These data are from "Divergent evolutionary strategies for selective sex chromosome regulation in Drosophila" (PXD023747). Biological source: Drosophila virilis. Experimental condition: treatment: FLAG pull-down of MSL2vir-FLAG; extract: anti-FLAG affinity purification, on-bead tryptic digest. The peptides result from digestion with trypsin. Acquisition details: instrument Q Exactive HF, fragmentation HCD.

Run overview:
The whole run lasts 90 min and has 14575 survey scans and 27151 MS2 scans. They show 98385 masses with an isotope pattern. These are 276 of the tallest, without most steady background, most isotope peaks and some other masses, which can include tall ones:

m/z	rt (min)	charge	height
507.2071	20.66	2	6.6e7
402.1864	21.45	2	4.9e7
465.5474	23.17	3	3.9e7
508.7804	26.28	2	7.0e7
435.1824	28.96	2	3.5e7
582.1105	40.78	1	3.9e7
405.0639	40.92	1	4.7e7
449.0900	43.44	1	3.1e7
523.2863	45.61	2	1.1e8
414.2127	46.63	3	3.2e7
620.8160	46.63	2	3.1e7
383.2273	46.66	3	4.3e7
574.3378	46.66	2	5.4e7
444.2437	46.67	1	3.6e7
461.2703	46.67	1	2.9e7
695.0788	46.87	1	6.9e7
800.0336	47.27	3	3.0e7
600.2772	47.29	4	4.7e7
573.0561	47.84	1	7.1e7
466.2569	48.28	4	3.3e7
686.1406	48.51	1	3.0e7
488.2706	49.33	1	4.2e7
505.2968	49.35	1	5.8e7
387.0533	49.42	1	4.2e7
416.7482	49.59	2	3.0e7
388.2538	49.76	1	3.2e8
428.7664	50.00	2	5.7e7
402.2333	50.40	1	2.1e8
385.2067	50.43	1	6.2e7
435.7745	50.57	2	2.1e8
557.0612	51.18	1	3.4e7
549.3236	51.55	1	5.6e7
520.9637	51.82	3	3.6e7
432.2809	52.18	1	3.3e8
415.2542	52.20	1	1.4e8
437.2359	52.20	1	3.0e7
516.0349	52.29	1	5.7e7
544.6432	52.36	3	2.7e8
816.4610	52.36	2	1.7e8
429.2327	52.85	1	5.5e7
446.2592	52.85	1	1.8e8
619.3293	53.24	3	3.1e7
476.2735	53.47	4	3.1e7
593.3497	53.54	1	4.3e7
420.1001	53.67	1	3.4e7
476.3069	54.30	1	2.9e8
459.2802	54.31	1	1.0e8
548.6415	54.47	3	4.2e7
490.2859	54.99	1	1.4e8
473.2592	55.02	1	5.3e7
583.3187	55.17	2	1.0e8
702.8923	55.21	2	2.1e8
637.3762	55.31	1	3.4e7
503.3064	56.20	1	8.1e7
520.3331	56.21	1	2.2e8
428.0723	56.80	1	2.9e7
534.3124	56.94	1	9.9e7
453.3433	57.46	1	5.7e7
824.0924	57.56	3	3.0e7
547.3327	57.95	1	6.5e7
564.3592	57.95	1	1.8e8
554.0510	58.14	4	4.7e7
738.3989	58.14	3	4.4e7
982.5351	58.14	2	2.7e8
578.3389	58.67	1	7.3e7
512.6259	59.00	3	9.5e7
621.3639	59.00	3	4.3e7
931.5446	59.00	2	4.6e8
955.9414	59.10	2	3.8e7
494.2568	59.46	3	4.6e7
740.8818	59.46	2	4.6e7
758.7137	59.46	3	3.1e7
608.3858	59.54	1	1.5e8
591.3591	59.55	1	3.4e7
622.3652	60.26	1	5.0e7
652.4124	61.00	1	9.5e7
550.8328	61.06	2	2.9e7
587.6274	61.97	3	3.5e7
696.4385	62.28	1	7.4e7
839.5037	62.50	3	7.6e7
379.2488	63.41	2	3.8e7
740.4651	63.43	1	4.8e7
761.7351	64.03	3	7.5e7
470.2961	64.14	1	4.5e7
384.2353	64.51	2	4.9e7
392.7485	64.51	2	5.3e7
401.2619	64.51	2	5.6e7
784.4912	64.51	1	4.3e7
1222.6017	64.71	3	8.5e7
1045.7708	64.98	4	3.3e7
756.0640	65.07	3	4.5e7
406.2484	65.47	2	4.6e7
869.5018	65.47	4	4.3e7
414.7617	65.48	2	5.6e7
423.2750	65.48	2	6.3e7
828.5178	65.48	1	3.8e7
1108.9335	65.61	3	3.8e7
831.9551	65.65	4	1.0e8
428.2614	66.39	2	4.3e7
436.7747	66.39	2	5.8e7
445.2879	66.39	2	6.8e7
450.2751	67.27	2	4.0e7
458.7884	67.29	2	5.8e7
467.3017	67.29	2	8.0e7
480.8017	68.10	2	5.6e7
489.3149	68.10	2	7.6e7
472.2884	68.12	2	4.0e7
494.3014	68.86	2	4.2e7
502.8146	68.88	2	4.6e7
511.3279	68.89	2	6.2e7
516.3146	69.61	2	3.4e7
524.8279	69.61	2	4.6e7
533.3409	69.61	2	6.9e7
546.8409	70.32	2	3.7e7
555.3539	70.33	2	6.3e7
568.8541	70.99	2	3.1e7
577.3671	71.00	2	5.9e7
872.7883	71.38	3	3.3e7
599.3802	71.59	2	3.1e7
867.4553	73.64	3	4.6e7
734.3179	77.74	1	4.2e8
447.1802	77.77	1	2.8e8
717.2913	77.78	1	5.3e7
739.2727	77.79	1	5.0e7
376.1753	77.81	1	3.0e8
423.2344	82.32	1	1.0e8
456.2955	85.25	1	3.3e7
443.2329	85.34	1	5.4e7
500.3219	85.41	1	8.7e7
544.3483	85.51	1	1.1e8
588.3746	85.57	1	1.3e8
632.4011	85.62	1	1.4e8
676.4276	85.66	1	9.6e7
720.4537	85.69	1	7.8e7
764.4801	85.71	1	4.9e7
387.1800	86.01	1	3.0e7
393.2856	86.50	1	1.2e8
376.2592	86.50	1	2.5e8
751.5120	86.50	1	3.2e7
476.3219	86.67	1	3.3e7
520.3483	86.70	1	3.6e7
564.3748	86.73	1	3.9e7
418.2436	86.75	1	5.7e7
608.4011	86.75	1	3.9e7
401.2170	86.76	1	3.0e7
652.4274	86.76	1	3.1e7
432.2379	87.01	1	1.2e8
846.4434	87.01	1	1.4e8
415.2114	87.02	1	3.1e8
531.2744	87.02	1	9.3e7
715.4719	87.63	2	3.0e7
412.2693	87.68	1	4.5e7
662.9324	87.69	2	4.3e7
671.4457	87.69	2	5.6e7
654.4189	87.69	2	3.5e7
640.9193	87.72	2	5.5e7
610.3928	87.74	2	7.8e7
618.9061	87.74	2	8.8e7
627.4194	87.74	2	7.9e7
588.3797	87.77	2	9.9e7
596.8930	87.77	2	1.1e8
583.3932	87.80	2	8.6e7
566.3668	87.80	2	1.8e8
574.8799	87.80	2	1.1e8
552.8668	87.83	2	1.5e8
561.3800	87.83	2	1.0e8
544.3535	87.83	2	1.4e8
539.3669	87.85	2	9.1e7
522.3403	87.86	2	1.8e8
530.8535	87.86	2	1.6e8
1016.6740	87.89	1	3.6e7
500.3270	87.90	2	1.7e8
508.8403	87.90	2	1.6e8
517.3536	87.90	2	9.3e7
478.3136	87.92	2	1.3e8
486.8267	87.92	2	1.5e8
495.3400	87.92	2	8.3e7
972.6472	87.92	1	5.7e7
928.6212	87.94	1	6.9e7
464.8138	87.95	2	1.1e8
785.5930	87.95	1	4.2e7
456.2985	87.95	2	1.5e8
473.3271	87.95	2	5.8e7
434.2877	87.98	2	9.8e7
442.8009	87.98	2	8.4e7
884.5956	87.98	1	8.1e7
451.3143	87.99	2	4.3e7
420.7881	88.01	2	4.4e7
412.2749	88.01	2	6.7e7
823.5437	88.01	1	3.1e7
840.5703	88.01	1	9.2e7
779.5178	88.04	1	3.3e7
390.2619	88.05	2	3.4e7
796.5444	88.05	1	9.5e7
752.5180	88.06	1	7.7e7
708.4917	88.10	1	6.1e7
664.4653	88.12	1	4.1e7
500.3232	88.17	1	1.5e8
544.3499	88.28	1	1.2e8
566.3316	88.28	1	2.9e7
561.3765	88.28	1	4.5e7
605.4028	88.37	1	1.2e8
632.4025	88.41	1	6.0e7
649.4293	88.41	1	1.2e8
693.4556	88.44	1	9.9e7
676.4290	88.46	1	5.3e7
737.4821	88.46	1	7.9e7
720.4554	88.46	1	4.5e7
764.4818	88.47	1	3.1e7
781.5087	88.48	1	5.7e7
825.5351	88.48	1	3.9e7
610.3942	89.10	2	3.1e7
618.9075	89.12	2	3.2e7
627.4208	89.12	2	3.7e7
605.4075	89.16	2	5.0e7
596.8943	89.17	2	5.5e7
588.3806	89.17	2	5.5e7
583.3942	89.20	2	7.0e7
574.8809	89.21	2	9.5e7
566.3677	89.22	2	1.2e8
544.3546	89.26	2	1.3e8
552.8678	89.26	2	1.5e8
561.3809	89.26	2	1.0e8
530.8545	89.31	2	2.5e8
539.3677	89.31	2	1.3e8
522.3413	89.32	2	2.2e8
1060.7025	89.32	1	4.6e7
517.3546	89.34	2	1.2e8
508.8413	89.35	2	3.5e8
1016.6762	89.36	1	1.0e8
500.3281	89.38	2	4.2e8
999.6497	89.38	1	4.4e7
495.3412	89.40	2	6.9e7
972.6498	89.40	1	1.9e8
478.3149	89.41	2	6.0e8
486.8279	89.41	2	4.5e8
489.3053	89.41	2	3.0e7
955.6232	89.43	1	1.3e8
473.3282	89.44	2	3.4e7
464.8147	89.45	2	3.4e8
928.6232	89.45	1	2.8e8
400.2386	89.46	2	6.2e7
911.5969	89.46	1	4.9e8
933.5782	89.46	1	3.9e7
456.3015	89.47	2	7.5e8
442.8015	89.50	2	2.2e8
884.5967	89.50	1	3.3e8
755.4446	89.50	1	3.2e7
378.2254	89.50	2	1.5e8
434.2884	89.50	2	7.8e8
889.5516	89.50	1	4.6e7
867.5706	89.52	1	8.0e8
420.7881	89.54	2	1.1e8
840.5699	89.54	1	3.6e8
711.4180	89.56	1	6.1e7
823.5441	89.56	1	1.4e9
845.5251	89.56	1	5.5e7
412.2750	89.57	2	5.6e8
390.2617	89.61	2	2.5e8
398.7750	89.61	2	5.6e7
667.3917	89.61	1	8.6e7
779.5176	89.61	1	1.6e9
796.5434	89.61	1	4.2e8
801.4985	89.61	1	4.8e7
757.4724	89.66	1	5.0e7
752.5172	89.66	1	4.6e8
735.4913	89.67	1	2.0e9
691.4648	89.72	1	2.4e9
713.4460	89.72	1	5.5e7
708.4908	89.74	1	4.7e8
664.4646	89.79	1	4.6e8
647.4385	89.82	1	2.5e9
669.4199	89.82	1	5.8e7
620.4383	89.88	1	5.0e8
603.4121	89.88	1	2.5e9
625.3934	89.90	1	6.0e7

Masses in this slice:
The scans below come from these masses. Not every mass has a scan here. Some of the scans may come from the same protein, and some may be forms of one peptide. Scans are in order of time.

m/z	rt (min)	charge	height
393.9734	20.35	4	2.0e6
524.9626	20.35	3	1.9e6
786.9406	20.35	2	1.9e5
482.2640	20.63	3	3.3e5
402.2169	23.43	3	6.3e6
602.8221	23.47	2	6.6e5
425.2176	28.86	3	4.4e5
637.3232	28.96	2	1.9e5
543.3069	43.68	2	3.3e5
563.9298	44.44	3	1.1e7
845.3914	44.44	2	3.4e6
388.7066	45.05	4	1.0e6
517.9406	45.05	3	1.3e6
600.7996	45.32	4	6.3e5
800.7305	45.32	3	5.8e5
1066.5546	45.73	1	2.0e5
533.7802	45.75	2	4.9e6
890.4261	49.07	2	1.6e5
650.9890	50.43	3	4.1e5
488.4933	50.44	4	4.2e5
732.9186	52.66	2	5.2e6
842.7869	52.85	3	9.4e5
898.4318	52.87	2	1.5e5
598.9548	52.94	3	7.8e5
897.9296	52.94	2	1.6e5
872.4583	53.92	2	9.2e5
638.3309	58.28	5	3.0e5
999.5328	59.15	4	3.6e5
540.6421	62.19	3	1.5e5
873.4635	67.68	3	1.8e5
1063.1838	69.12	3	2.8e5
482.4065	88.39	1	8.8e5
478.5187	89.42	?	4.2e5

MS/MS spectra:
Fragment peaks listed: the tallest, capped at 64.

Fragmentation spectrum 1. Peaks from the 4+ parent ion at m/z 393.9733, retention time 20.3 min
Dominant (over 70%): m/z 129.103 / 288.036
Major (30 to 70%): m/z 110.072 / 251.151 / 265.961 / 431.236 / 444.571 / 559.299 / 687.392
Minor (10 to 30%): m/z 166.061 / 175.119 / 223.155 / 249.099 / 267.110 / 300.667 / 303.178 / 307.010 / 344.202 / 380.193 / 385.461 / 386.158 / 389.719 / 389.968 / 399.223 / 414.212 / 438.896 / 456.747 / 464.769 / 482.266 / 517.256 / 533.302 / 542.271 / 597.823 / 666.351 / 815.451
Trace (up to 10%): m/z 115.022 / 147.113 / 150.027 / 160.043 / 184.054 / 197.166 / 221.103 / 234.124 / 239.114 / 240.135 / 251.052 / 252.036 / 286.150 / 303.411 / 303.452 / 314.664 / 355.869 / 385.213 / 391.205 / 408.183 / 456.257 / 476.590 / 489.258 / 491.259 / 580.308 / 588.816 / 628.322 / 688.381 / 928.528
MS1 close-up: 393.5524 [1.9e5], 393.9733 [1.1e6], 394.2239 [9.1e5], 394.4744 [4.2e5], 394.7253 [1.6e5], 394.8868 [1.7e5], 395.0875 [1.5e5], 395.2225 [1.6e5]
Fragment assignments:
- Imm-H, 110.072
- y1, 175.119
- internal LH-CO, 223.155
- internal HE-CO, 239.114
- internal HE-H2O, 249.099
- internal LH, 251.151
- internal HE, 267.110
- y2-NH3, 286.150
- y2, 303.178
- b5-NH3²⁺, 314.664
- y5²⁺, 344.202
- y8³⁺, 355.869
- internal LHE, 380.193
- precursor-NH3⁴⁺, 389.719
- precursor-NH3⁴⁺+i, 389.968
- y3-NH3, 414.212
- y3, 431.236
- y10³⁺, 444.571
- y7-NH3²⁺, 456.257
- y7²⁺, 464.769
- y11³⁺, 482.266
- b4-NH3, 491.259
- internal LHEH, 517.256
- y8²⁺, 533.302
- y4-NH3, 542.271
- y4, 559.299
- y9-H2O²⁺, 588.816
- y9²⁺, 597.823
- b5-NH3, 628.322
- y10²⁺, 666.351
- y5, 687.392
- y6, 815.451
- y7, 928.528
Candidate peptides:
1. KLHEHLQKQQQR - 0.99

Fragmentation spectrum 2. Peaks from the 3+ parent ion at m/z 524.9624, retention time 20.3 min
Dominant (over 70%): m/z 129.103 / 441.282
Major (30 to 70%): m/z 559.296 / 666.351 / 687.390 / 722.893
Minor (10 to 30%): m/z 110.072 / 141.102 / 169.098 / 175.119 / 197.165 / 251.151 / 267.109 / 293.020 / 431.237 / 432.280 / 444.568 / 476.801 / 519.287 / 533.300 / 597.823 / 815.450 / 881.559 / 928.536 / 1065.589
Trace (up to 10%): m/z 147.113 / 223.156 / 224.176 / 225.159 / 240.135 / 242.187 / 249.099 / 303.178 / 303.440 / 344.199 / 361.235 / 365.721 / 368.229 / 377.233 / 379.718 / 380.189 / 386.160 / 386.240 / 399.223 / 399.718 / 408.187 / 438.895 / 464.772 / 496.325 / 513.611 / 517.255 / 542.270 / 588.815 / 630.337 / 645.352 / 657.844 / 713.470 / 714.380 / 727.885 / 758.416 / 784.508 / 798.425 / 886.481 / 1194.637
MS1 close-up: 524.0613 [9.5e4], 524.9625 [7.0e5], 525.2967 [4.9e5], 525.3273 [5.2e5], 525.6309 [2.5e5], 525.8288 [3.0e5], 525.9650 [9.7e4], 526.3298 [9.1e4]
Same neutral mass as scan 1, in a different charge state and at about the same time. Shared peaks include that scan's y5²⁺, y6, y7, y7²⁺, y8²⁺, y9²⁺, y10²⁺ and y10³⁺.
Fragment assignments:
- Imm-H, 110.072
- y1, 175.119
- internal LH-CO, 223.156
- b2-H2O, 224.176
- b2-NH3, 225.159
- b2, 242.187
- internal HE-H2O, 249.099
- internal LH, 251.151
- internal HE, 267.109
- y2, 303.178
- y5²⁺, 344.199
- b3-H2O, 361.235
- b6²⁺, 379.718
- y6-NH3²⁺, 399.718
- y3, 431.237
- y10³⁺, 444.568
- y7²⁺, 464.772
- internal LHEH, 517.255
- precursor-NH3³⁺, 519.287
- y8²⁺, 533.300
- y4-NH3, 542.270
- y4, 559.296
- y9-H2O²⁺, 588.815
- y9²⁺, 597.823
- b5, 645.352
- y10-NH3²⁺, 657.844
- y10²⁺, 666.351
- y5, 687.390
- y11-NH3²⁺, 714.380
- y11²⁺, 722.893
- y6-NH3, 798.425
- y6, 815.450
- y7, 928.536
- y8, 1065.589
- y9, 1194.637
Candidate peptides:
1. KLHEHLQKQQQR - 0.99
Likely co-fragmented peptide: PAPAAKKPAAK/2 at m/z 525.33, with y1 147.113, b2 169.098, y4 386.240, y7 713.470, y8 784.508, y9 881.559

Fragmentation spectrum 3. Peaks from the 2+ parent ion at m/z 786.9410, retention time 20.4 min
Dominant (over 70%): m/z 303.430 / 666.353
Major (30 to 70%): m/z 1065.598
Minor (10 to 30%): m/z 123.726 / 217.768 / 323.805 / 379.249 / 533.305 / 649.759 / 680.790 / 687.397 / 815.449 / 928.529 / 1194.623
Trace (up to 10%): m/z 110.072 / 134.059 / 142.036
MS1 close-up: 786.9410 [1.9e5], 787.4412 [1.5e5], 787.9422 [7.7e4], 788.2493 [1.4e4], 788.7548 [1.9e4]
Same neutral mass as scan 2, at another charge and at about the same time. The peaks in common include scan 2's y5, y6, y7, y8, y8²⁺, y9 and y10²⁺.
Fragment assignments:
- Imm-H, 110.072
- b3, 379.249
- y8²⁺, 533.305
- y10²⁺, 666.353
- y5, 687.397
- y6, 815.449
- y7, 928.529
- y8, 1065.598
- y9, 1194.623
Candidate peptides:
1. KLHEHLQKQQQR - 0.99

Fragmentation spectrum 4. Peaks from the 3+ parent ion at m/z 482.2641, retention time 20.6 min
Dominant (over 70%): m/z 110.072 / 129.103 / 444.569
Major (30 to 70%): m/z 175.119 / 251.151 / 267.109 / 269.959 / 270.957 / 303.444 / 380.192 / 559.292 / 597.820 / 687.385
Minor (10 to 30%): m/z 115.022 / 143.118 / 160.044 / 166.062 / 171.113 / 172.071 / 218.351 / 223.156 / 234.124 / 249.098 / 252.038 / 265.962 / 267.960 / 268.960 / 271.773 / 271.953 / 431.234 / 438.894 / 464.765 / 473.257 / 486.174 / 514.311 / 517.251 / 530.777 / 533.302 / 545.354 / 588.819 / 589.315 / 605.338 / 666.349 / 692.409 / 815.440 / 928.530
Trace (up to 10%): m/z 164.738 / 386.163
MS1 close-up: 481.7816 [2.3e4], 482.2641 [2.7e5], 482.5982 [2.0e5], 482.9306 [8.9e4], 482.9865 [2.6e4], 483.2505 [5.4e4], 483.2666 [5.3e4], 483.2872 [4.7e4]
Relative to scan 1, this peptide measures about 128.09 Da lighter. Shared peaks include scan 1's y5, y6, y7, y7²⁺, y8²⁺, y9²⁺, y10²⁺ and y10³⁺.
Fragment assignments:
- Imm-H, 110.072
- y1, 175.119
- a2, 223.156
- internal HE-H2O, 249.098
- b2, 251.151
- internal HE, 267.109
- b3, 380.192
- y3, 431.234
- y10³⁺, 444.569
- y7²⁺, 464.765
- b4, 517.251
- y8²⁺, 533.302
- y4, 559.292
- y9-H2O²⁺, 588.819
- y9²⁺, 597.820
- y10²⁺, 666.349
- y5, 687.385
- y6, 815.440
- y7, 928.530
Candidate peptides:
1. LHEHLQKQQQR - 0.99

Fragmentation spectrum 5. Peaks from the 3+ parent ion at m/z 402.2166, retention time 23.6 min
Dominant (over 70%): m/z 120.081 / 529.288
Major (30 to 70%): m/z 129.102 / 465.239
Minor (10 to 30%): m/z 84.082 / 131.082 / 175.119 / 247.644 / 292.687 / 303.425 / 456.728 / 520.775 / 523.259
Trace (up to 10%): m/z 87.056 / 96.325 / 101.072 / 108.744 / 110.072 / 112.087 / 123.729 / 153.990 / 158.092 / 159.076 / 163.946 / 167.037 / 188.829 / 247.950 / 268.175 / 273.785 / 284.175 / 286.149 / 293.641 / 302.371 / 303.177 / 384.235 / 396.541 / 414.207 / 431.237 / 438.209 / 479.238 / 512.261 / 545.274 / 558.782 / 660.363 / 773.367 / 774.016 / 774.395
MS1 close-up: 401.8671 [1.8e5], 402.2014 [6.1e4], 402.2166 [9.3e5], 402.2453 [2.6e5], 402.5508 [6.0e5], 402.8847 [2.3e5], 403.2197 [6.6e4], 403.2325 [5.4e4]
Fragment assignments:
- Imm-K-NH3, 84.082
- Imm-N, 87.056
- Imm-Q, 101.072
- Imm-R-NH3, 112.087
- Imm-F, 120.081
- y1-NH3, 158.092
- y1, 175.119
- y2-NH3, 286.149
- y2, 303.177
- precursor-NH3³⁺, 396.541
- y3-NH3, 414.207
- y3, 431.237
- y7-NH3²⁺, 456.728
- y7²⁺, 465.239
- y8-NH3²⁺, 520.775
- y8²⁺, 529.288
- y4, 545.274
- b5, 660.363
- y6, 773.367
- b6, 774.395
Candidate peptides:
1. FKRPMNQQR - 0.99

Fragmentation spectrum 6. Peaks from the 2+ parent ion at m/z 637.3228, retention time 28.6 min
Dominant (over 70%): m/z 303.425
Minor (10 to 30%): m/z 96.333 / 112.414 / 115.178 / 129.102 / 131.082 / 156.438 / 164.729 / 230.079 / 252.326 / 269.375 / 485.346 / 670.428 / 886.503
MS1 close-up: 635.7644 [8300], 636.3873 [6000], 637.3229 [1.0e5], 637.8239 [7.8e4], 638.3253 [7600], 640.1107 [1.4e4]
Fragment assignments:
- y1-H2O, 129.102
- a2, 131.082
- y4, 485.346
- y6, 670.428
- y8, 886.503
Candidate peptides:
1. SANDTDGQPKLK - 0.90

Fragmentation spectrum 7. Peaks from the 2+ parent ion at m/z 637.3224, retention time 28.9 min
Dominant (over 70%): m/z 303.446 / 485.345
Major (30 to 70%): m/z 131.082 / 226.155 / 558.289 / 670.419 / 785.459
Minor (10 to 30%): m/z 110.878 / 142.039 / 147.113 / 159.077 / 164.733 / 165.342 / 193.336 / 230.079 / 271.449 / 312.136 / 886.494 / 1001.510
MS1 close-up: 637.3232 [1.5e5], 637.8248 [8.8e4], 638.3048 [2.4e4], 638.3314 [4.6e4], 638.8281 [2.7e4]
Same precursor as scan 6 and at about the same time. Shared peaks include scan 6's y4, y6 and y8.
Fragment assignments:
- a2, 131.082
- y1, 147.113
- b2, 159.077
- internal PK, 226.155
- internal ND, 230.079
- y4, 485.345
- y10²⁺, 558.289
- y6, 670.419
- y7, 785.459
- y8, 886.494
- y9, 1001.510
Candidate peptides:
1. SANDTDGQPKLK - 0.99

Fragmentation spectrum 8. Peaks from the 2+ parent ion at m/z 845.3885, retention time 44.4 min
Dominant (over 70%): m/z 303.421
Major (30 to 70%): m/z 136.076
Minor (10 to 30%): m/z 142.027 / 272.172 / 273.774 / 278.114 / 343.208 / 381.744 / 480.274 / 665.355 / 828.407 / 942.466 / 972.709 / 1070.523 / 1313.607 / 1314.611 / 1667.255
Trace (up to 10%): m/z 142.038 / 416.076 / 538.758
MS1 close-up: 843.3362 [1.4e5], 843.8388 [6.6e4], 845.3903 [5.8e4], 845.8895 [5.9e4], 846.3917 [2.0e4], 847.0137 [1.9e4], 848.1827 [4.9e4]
Fragment assignments:
- Imm-Y, 136.076
- y2, 272.172
- b3, 278.114
- y3, 343.208
- y4, 480.274
- y6, 665.355
- y7, 828.407
- y8, 942.466
- y9, 1070.523
- y11, 1313.607
- y11+i, 1314.611
Candidate peptides:
1. GGYVDQQNYGQHAPR - 0.99

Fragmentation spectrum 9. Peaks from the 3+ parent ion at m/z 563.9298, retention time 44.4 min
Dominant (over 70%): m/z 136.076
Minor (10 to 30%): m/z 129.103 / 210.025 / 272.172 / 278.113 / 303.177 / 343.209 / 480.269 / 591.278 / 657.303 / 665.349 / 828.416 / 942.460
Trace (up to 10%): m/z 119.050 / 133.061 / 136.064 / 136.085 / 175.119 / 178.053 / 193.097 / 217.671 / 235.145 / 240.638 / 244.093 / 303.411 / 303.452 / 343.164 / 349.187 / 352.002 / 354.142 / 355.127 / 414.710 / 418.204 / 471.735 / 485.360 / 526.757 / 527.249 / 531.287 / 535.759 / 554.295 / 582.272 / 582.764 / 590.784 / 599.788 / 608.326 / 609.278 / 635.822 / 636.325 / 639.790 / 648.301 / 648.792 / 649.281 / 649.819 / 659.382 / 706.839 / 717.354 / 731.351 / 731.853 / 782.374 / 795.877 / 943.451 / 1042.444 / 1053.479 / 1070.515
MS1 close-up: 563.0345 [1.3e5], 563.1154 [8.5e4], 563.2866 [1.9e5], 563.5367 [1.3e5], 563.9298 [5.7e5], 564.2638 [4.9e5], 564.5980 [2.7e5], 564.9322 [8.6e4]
Same neutral mass as scan 8, in a different charge state and at about the same time. The peaks in common include scan 8's b3, y2, y3, y4, y6, y7, y8 and y9.
Fragment assignments:
- Imm-Y, 136.076
- y1, 175.119
- y4²⁺, 240.638
- internal DQ, 244.093
- y2, 272.172
- b3, 278.113
- internal VDQ, 343.164
- y3, 343.209
- y7²⁺, 414.710
- y8²⁺, 471.735
- y4, 480.269
- y9-NH3²⁺, 527.249
- y9²⁺, 535.759
- y10-NH3²⁺, 591.278
- y10²⁺, 599.788
- y5, 608.326
- y11-H2O²⁺, 648.301
- y11-NH3²⁺, 648.792
- y11²⁺, 657.303
- y6, 665.349
- y12²⁺, 706.839
- y7, 828.416
- y8, 942.460
- y9-NH3, 1053.479
- y9, 1070.515
Candidate peptides:
1. GGYVDQQNYGQHAPR - 0.99

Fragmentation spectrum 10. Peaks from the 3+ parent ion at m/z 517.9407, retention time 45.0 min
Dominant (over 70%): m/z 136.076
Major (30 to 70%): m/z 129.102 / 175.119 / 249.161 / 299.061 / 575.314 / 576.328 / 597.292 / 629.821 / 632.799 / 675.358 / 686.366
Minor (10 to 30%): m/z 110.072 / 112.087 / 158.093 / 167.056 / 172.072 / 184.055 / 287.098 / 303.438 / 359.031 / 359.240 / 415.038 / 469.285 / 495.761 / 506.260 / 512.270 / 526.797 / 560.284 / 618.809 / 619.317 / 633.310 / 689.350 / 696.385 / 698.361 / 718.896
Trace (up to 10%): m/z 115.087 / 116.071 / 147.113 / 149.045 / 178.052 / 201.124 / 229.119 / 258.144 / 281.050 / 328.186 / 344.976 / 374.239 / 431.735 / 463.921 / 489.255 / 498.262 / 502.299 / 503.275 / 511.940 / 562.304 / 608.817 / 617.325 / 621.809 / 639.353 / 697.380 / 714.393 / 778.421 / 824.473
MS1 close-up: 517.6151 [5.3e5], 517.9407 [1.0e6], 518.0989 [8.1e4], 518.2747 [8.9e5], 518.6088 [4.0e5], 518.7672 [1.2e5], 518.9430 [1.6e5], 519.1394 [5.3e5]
Fragment assignments:
- Imm-R-NH3, 112.087
- Imm-Y, 136.076
- y1-NH3, 158.093
- y1, 175.119
- a2, 249.161
- y3, 359.240
- y7²⁺, 431.735
- b7²⁺, 489.255
- y8²⁺, 495.761
- precursor-H2O³⁺, 511.940
- precursor-NH3³⁺, 512.270
- y9²⁺, 560.284
- b4, 562.304
- y5, 575.314
- b9²⁺, 597.292
- y10-NH3²⁺, 629.821
- b10²⁺, 632.799
- y11-NH3²⁺, 686.366
- b11²⁺, 689.350
- y6-NH3, 714.393
Candidate peptides:
1. YLREQMRSEALR - 0.99
Likely co-fragmented peptide: NGDIVDIKGHGAVQK/3 at m/z 517.61, with y1 147.113, b2 172.072, b3 287.098, y3 374.239, y5 502.299, y8 824.473

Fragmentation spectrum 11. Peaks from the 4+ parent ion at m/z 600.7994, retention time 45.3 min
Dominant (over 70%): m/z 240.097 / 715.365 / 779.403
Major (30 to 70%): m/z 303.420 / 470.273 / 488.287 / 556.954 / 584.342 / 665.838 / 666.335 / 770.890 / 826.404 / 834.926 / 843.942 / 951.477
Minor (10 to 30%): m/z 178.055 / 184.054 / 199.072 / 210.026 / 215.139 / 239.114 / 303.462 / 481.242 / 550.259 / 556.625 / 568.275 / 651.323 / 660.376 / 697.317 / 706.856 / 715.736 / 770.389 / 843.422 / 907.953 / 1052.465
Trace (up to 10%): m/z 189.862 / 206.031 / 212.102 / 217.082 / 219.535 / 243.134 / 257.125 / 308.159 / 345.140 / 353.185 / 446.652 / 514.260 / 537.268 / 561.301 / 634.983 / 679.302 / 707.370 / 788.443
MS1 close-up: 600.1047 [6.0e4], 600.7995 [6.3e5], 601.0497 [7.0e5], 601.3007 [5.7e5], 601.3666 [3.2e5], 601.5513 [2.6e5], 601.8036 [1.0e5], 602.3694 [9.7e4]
Fragment assignments:
- internal ES-H2O, 199.072
- internal LE-CO, 215.139
- internal ES, 217.082
- b2-H2O, 239.114
- b2-NH3, 240.097
- internal LE, 243.134
- b2, 257.125
- internal SEQ, 345.140
- b3-NH3, 353.185
- b4-H2O, 481.242
- y8-H2O²⁺, 514.260
- y4, 561.301
- b5-H2O, 568.275
- y5, 660.376
- y10²⁺, 665.838
- y10²⁺+i, 666.335
- b6-H2O, 697.317
- y11-NH3²⁺, 706.856
- y11²⁺, 715.365
- y12-H2O²⁺, 770.389
- y12-NH3²⁺, 770.890
- y12²⁺, 779.403
- y13-NH3²⁺, 834.926
- y13²⁺, 843.422
- y14²⁺, 907.953
- y15²⁺, 951.477
Candidate peptides:
1. QQLESEQQVEREQQVEREK - 0.99

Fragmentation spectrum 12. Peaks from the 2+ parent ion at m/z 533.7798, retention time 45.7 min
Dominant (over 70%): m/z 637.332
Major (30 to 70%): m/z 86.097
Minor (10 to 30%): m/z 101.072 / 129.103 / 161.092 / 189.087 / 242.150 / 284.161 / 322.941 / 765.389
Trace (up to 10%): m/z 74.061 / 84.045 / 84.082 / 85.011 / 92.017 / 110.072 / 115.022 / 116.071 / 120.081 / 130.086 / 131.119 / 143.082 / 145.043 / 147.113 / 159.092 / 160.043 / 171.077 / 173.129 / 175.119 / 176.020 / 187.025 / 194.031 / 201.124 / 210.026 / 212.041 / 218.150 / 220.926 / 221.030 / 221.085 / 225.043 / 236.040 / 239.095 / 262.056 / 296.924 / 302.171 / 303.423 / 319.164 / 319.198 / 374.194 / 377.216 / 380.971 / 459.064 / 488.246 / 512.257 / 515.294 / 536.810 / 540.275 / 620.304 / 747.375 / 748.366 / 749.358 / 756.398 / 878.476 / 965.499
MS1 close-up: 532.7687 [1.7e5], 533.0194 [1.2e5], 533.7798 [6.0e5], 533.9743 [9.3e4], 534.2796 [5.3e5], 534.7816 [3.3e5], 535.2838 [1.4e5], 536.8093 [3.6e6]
Fragment assignments:
- a1, 74.061
- Imm-Q-NH3, 84.045
- Imm-L/I, 86.097
- Imm-Q, 101.072
- a2, 161.092
- b2-H2O, 171.077
- internal SL-CO, 173.129
- y1, 175.119
- b2, 189.087
- internal SL, 201.124
- internal LQ, 242.150
- b3-H2O, 284.161
- b3, 302.171
- y6-H2O²⁺, 374.194
- y3, 377.216
- y4, 540.275
- y5-NH3, 620.304
- y5, 637.332
- y6-H2O, 747.375
- y6-NH3, 748.366
- y6, 765.389
- y7, 878.476
- y8, 965.499
Candidate peptides:
1. TSLQPYTTR - 0.99

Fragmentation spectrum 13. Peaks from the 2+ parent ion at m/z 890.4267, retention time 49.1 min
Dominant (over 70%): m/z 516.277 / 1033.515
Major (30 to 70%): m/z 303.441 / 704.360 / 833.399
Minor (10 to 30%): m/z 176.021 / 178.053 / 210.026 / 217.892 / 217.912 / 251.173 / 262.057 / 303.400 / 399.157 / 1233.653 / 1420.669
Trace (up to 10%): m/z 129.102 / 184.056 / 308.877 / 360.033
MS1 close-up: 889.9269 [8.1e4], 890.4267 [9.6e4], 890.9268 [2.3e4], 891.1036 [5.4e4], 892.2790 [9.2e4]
Fragment assignments:
- y1-H2O, 129.102
- y6, 516.277
- y8, 704.360
- y9, 833.399
- y11, 1033.515
Candidate peptides:
1. SGSGAGESISIESTPGGASK at M+1 - 0.90

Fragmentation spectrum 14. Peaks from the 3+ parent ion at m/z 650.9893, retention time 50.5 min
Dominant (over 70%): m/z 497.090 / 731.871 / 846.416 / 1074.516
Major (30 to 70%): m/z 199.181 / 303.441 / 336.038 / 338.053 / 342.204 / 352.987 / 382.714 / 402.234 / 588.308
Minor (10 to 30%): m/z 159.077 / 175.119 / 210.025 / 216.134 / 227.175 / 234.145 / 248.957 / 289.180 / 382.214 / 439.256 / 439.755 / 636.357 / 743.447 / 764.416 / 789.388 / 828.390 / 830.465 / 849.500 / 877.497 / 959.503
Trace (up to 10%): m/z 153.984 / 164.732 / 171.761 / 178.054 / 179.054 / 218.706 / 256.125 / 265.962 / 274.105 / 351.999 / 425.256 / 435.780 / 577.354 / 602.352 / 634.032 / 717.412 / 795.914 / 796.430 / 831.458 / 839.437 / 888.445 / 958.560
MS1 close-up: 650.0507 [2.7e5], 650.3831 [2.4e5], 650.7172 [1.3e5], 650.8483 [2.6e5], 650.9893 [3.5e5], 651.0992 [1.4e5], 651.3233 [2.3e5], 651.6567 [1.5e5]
Fragment assignments:
- b2, 159.077
- y1, 175.119
- b3, 274.105
- y4²⁺, 289.180
- y6²⁺, 382.214
- y4, 577.354
- y10²⁺, 588.308
- y13²⁺, 731.871
- y14²⁺, 795.914
- y15²⁺, 839.437
- y16-NH3²⁺, 888.445
Candidate peptides:
1. SADSKGTEPLSDADFVRR - 0.90

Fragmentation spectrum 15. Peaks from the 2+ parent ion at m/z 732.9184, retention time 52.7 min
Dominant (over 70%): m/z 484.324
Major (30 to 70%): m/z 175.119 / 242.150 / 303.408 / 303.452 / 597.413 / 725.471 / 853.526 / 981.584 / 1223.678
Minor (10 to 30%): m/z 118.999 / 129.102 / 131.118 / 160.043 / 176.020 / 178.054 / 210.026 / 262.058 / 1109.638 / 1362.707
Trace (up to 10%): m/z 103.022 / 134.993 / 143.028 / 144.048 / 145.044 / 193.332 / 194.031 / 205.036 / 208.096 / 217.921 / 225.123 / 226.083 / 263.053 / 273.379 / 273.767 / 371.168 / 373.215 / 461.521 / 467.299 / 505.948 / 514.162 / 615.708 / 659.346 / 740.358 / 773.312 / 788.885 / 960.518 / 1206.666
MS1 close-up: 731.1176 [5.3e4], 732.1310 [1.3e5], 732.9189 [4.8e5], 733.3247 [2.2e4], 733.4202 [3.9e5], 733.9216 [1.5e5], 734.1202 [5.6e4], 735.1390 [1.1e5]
Fragment assignments:
- y1, 175.119
- b2-NH3, 225.123
- b2, 242.150
- internal QNQ, 371.168
- y4-NH3, 467.299
- y4, 484.324
- y5, 597.413
- y6, 725.471
- b6, 740.358
- y7, 853.526
- y8, 981.584
- y9, 1109.638
- y10-NH3, 1206.666
- y10, 1223.678
Candidate peptides:
1. LQNQQQQLPLVR - 0.99

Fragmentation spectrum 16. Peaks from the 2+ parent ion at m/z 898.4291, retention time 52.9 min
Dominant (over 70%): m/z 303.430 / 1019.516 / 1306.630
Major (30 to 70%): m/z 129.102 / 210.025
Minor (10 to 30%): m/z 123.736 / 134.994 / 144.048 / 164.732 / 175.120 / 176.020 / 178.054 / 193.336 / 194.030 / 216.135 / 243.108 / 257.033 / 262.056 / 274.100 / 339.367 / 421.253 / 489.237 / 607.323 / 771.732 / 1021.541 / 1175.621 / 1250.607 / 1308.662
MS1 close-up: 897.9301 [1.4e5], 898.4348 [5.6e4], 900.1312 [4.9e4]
Fragment assignments:
- y1, 175.120
- b3, 274.100
- y3, 421.253
- b5, 489.237
- y5, 607.323
- y9, 1019.516
- y12, 1306.630
Candidate peptides:
1. SADSKGTEPLSDADFVR at M+1 - 0.90

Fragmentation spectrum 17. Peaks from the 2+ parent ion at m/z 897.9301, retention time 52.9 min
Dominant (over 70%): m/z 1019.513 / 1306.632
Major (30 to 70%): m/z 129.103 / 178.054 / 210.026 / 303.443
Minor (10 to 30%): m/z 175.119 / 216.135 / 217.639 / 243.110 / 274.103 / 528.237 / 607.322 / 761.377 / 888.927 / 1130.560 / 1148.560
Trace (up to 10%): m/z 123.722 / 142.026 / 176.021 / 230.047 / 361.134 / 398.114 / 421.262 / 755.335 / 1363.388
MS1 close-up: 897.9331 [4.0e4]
Compared with scan 14, this peptide measures about 156.10 Da lighter. Shared peaks include that scan's b3 and y1. Moved by the same mass, divided by the ion's charge: that scan's y4 to 421.262 (y3 here), y15²⁺ to 761.377 (y14²⁺ here).
Fragment assignments:
- y1, 175.119
- internal SK, 216.135
- b3, 274.103
- b4, 361.134
- y3, 421.262
- b6-H2O, 528.237
- y5, 607.322
- y14²⁺, 761.377
- precursor-H2O²⁺, 888.927
- y9, 1019.513
- y10-H2O, 1130.560
- y10, 1148.560
- y12, 1306.632
Candidate peptides:
1. SADSKGTEPLSDADFVR - 0.99

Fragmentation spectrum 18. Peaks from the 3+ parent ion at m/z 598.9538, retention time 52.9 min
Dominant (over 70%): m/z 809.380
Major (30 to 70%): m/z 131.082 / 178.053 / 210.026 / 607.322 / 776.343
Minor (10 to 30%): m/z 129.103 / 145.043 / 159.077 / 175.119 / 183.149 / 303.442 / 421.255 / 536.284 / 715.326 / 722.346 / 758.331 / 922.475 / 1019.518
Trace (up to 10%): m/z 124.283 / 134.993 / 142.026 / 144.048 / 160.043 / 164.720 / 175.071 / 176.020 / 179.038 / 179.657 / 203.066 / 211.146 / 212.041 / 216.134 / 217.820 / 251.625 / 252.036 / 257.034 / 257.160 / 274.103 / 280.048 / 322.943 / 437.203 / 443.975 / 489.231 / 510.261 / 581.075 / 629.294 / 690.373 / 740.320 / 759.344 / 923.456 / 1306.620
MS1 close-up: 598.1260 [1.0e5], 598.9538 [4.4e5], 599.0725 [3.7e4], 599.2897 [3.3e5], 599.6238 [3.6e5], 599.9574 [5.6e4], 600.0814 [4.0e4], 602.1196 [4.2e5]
Same neutral mass as scan 17, in a different charge state and at about the same time. The peaks in common include that scan's b3, y1, y3, y5, y9 and y12.
Fragment assignments:
- a2, 131.082
- b2, 159.077
- internal DS-CO, 175.071
- y1, 175.119
- internal PL-CO, 183.149
- internal DS, 203.066
- internal PL, 211.146
- internal SK, 216.134
- y2-NH3, 257.160
- b3, 274.103
- y3, 421.255
- b9²⁺, 437.203
- b5, 489.231
- y9²⁺, 510.261
- y4, 536.284
- y5, 607.322
- b7-H2O, 629.294
- y6, 722.346
- b8-H2O, 758.331
- b8, 776.343
- y7, 809.380
- y9, 1019.518
- y12, 1306.620
Candidate peptides:
1. SADSKGTEPLSDADFVR - 0.99

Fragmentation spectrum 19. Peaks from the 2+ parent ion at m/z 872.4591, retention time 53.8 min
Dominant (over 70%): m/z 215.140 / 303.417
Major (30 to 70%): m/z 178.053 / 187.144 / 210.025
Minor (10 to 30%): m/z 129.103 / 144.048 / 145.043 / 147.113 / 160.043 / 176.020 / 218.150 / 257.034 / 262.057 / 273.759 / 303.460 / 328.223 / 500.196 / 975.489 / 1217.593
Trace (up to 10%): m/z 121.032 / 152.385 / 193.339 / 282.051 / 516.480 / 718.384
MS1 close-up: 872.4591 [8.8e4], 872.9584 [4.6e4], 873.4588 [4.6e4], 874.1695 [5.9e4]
Fragment assignments:
- y1-H2O, 129.103
- y1, 147.113
- a2, 187.144
- b2, 215.140
- y2, 218.150
- b3, 328.223
- y6, 718.384
- y8, 975.489
- y10, 1217.593
Candidate peptides:
1. TLLAQNQEQMQQIAK - 0.99

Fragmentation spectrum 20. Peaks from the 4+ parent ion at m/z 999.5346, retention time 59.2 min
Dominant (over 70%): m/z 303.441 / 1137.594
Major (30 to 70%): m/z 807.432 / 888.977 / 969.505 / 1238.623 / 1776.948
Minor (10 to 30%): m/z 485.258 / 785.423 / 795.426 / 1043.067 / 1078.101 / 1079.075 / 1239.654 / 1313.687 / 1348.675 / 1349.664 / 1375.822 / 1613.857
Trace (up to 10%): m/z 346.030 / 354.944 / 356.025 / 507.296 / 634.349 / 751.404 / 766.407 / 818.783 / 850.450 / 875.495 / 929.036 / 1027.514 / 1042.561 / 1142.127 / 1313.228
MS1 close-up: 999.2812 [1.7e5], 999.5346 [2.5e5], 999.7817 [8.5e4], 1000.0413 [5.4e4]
Fragment assignments:
- y10²⁺, 485.258
- internal PPIAQ, 507.296
- y8, 785.423
- b22³⁺, 795.426
- b15²⁺, 807.432
- b16²⁺, 888.977
- y10, 969.505
- b19²⁺, 1042.561
- b19²⁺+i, 1043.067
- b20²⁺, 1078.101
- y12, 1137.594
- b21²⁺, 1142.127
- y13, 1238.623
- b25-NH3²⁺, 1313.687
- b15, 1613.857
- b16, 1776.948
Candidate peptides:
1. LKKSPMQTGSNTNLIYPPIAQTSATITPAPSPTNAASPK at M+1 - 0.90

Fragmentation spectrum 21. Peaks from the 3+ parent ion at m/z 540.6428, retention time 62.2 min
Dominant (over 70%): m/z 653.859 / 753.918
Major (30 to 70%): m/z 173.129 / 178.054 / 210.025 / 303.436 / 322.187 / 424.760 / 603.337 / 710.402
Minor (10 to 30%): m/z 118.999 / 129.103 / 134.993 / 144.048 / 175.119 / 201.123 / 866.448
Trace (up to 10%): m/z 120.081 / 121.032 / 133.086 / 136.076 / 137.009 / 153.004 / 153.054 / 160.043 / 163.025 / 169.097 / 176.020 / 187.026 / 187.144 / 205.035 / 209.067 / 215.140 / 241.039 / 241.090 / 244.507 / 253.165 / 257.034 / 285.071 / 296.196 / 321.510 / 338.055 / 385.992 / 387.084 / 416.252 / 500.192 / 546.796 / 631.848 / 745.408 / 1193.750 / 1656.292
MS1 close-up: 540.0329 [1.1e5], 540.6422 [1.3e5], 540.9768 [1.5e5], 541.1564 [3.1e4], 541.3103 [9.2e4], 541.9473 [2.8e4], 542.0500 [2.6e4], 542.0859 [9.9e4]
Fragment assignments:
- Imm-F, 120.081
- a2, 173.129
- y1, 175.119
- internal LT-CO, 187.144
- b2, 201.123
- internal LT, 215.140
- b3-H2O, 296.196
- y2, 322.187
- y6²⁺, 424.760
- y8²⁺, 546.796
- y9²⁺, 603.337
- y10²⁺, 653.859
- y11²⁺, 710.402
- y12-NH3²⁺, 745.408
- y12²⁺, 753.918
Candidate peptides:
1. LSLTIEDLRKEFR - 0.99

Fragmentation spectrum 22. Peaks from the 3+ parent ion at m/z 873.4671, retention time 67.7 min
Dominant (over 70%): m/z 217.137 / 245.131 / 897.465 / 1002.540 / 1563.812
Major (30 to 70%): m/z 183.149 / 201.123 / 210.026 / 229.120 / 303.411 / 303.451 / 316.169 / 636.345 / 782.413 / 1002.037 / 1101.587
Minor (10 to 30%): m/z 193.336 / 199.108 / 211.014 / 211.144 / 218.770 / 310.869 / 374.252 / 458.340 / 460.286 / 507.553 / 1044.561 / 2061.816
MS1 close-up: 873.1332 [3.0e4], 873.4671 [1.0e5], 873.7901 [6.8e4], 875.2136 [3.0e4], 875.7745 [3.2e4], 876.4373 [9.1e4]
Fragment assignments:
- internal PI-CO, 183.149
- internal TP, 199.108
- y2-NH3, 201.123
- internal PI, 211.144
- a2, 217.137
- internal VE, 229.120
- b2, 245.131
- b3, 316.169
- y4, 460.286
- y14²⁺, 782.413
- y19²⁺, 1002.037
- y19²⁺+i, 1002.540
- y9, 1044.561
- y14, 1563.812
Candidate peptides:
1. LMATPTPIAGTPAGFFIQVEDKNAK at M+1 - 0.90

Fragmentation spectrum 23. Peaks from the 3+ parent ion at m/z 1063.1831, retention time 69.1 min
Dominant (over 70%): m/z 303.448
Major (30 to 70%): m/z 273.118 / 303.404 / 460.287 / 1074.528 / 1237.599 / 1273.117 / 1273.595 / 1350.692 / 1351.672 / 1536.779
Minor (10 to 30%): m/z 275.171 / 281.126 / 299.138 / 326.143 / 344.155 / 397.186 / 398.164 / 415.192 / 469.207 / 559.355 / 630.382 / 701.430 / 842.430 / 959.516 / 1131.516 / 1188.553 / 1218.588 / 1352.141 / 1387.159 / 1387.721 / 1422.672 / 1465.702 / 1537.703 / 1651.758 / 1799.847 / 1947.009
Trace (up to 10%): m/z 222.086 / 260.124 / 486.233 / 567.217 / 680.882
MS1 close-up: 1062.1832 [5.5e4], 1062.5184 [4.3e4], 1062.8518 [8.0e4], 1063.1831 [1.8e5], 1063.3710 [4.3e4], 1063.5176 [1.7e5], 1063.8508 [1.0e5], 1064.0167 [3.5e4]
Fragment assignments:
- b3, 273.118
- y3, 275.171
- b4-H2O, 326.143
- b4, 344.155
- b5-H2O, 397.186
- b5-NH3, 398.164
- b5, 415.192
- y5, 460.287
- b6-NH3, 469.207
- b6, 486.233
- y6, 559.355
- y7, 630.382
- y8, 701.430
- y10, 959.516
- y11, 1074.528
- y22²⁺, 1131.516
- y12, 1237.599
- y25²⁺, 1273.117
- y13, 1350.692
- y14, 1465.702
- y15, 1536.779
- y16, 1651.758
Candidate peptides:
1. SNAAAAGVGLLDSGGFFDADLYDEEAAVGKGAK at M+1 - 0.99

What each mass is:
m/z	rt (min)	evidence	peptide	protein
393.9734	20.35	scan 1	KLHEHLQKQQQR	Dvir\msl-1
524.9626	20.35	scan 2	KLHEHLQKQQQR	Dvir\msl-1
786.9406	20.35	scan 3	KLHEHLQKQQQR	Dvir\msl-1
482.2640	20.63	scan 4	LHEHLQKQQQR	Dvir\msl-1
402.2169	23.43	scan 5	FKRPMNQQR	Dvir\msl-1
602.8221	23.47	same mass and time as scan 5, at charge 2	FKRPMNQQR	Dvir\msl-1
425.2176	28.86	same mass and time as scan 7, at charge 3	SANDTDGQPKLK	Dvir\msl-1
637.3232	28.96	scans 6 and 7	SANDTDGQPKLK	Dvir\msl-1
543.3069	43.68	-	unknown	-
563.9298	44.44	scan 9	GGYVDQQNYGQHAPR	Dvir\msl-1
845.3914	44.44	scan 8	GGYVDQQNYGQHAPR	Dvir\msl-1
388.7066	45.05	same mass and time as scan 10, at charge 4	YLREQMRSEALR	Dvir\msl-1
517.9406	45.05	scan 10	YLREQMRSEALR	Dvir\msl-1
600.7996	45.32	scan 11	QQLESEQQVEREQQVEREK	Dvir\msl-1
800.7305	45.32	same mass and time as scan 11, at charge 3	QQLESEQQVEREQQVEREK	Dvir\msl-1
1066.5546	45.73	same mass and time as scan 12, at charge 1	TSLQPYTTR	Dvir\msl-1
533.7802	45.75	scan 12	TSLQPYTTR	Dvir\msl-1
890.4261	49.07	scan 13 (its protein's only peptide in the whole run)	SGSGAGESISIESTPGGASK at M+1	Splicing factor 3B subunit 1 (B4LTN6) (rests on one peptide)
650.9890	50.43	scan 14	SADSKGTEPLSDADFVRR	Dvir\msl-1
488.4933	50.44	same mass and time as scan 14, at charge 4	SADSKGTEPLSDADFVRR	Dvir\msl-1
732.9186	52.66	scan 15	LQNQQQQLPLVR	Dvir\msl-1
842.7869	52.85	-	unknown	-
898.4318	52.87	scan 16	SADSKGTEPLSDADFVR at M+1	Dvir\msl-1
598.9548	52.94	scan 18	SADSKGTEPLSDADFVR	Dvir\msl-1
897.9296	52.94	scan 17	SADSKGTEPLSDADFVR	Dvir\msl-1
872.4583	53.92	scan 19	TLLAQNQEQMQQIAK	Dvir\msl-1
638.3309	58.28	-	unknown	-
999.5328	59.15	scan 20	LKKSPMQTGSNTNLIYPPIAQTSATITPAPSPTNAASPK at M+1	Dvir\msl-1
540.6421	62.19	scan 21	LSLTIEDLRKEFR	Dvir\msl-1
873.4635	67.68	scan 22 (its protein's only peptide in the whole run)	LMATPTPIAGTPAGFFIQVEDKNAK at M+1	Splicing factor 3B subunit 1 (B4LTN6) (rests on one peptide)
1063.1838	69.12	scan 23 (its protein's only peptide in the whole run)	SNAAAAGVGLLDSGGFFDADLYDEEAAVGKGAK at M+1	Splicing factor 3B subunit 1 (B4LTN6) (rests on one peptide)
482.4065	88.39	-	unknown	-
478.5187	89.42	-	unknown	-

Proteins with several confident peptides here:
- Scans 1, 2, 3, 4, 5, 6, 7, 8, 9, 10, 11, 12, 14, 15, 16, 17, 18, 19, 20 and 21: 14 peptides of Male-specific lethal 1 (Dvir\msl-1, B4LSK2). These scans cover residues 5-28, 141-168, 174-185, 524-542, 658-720, 817-825, 866-883 and 901-912 of its 1027 residues.
- Scans 13, 22 and 23: 3 peptides of Splicing factor 3B subunit 1 (Dvir\GJ17786, B4LTN6). These scans cover residues 28-60, 319-338 and 459-483 of its 1334 residues.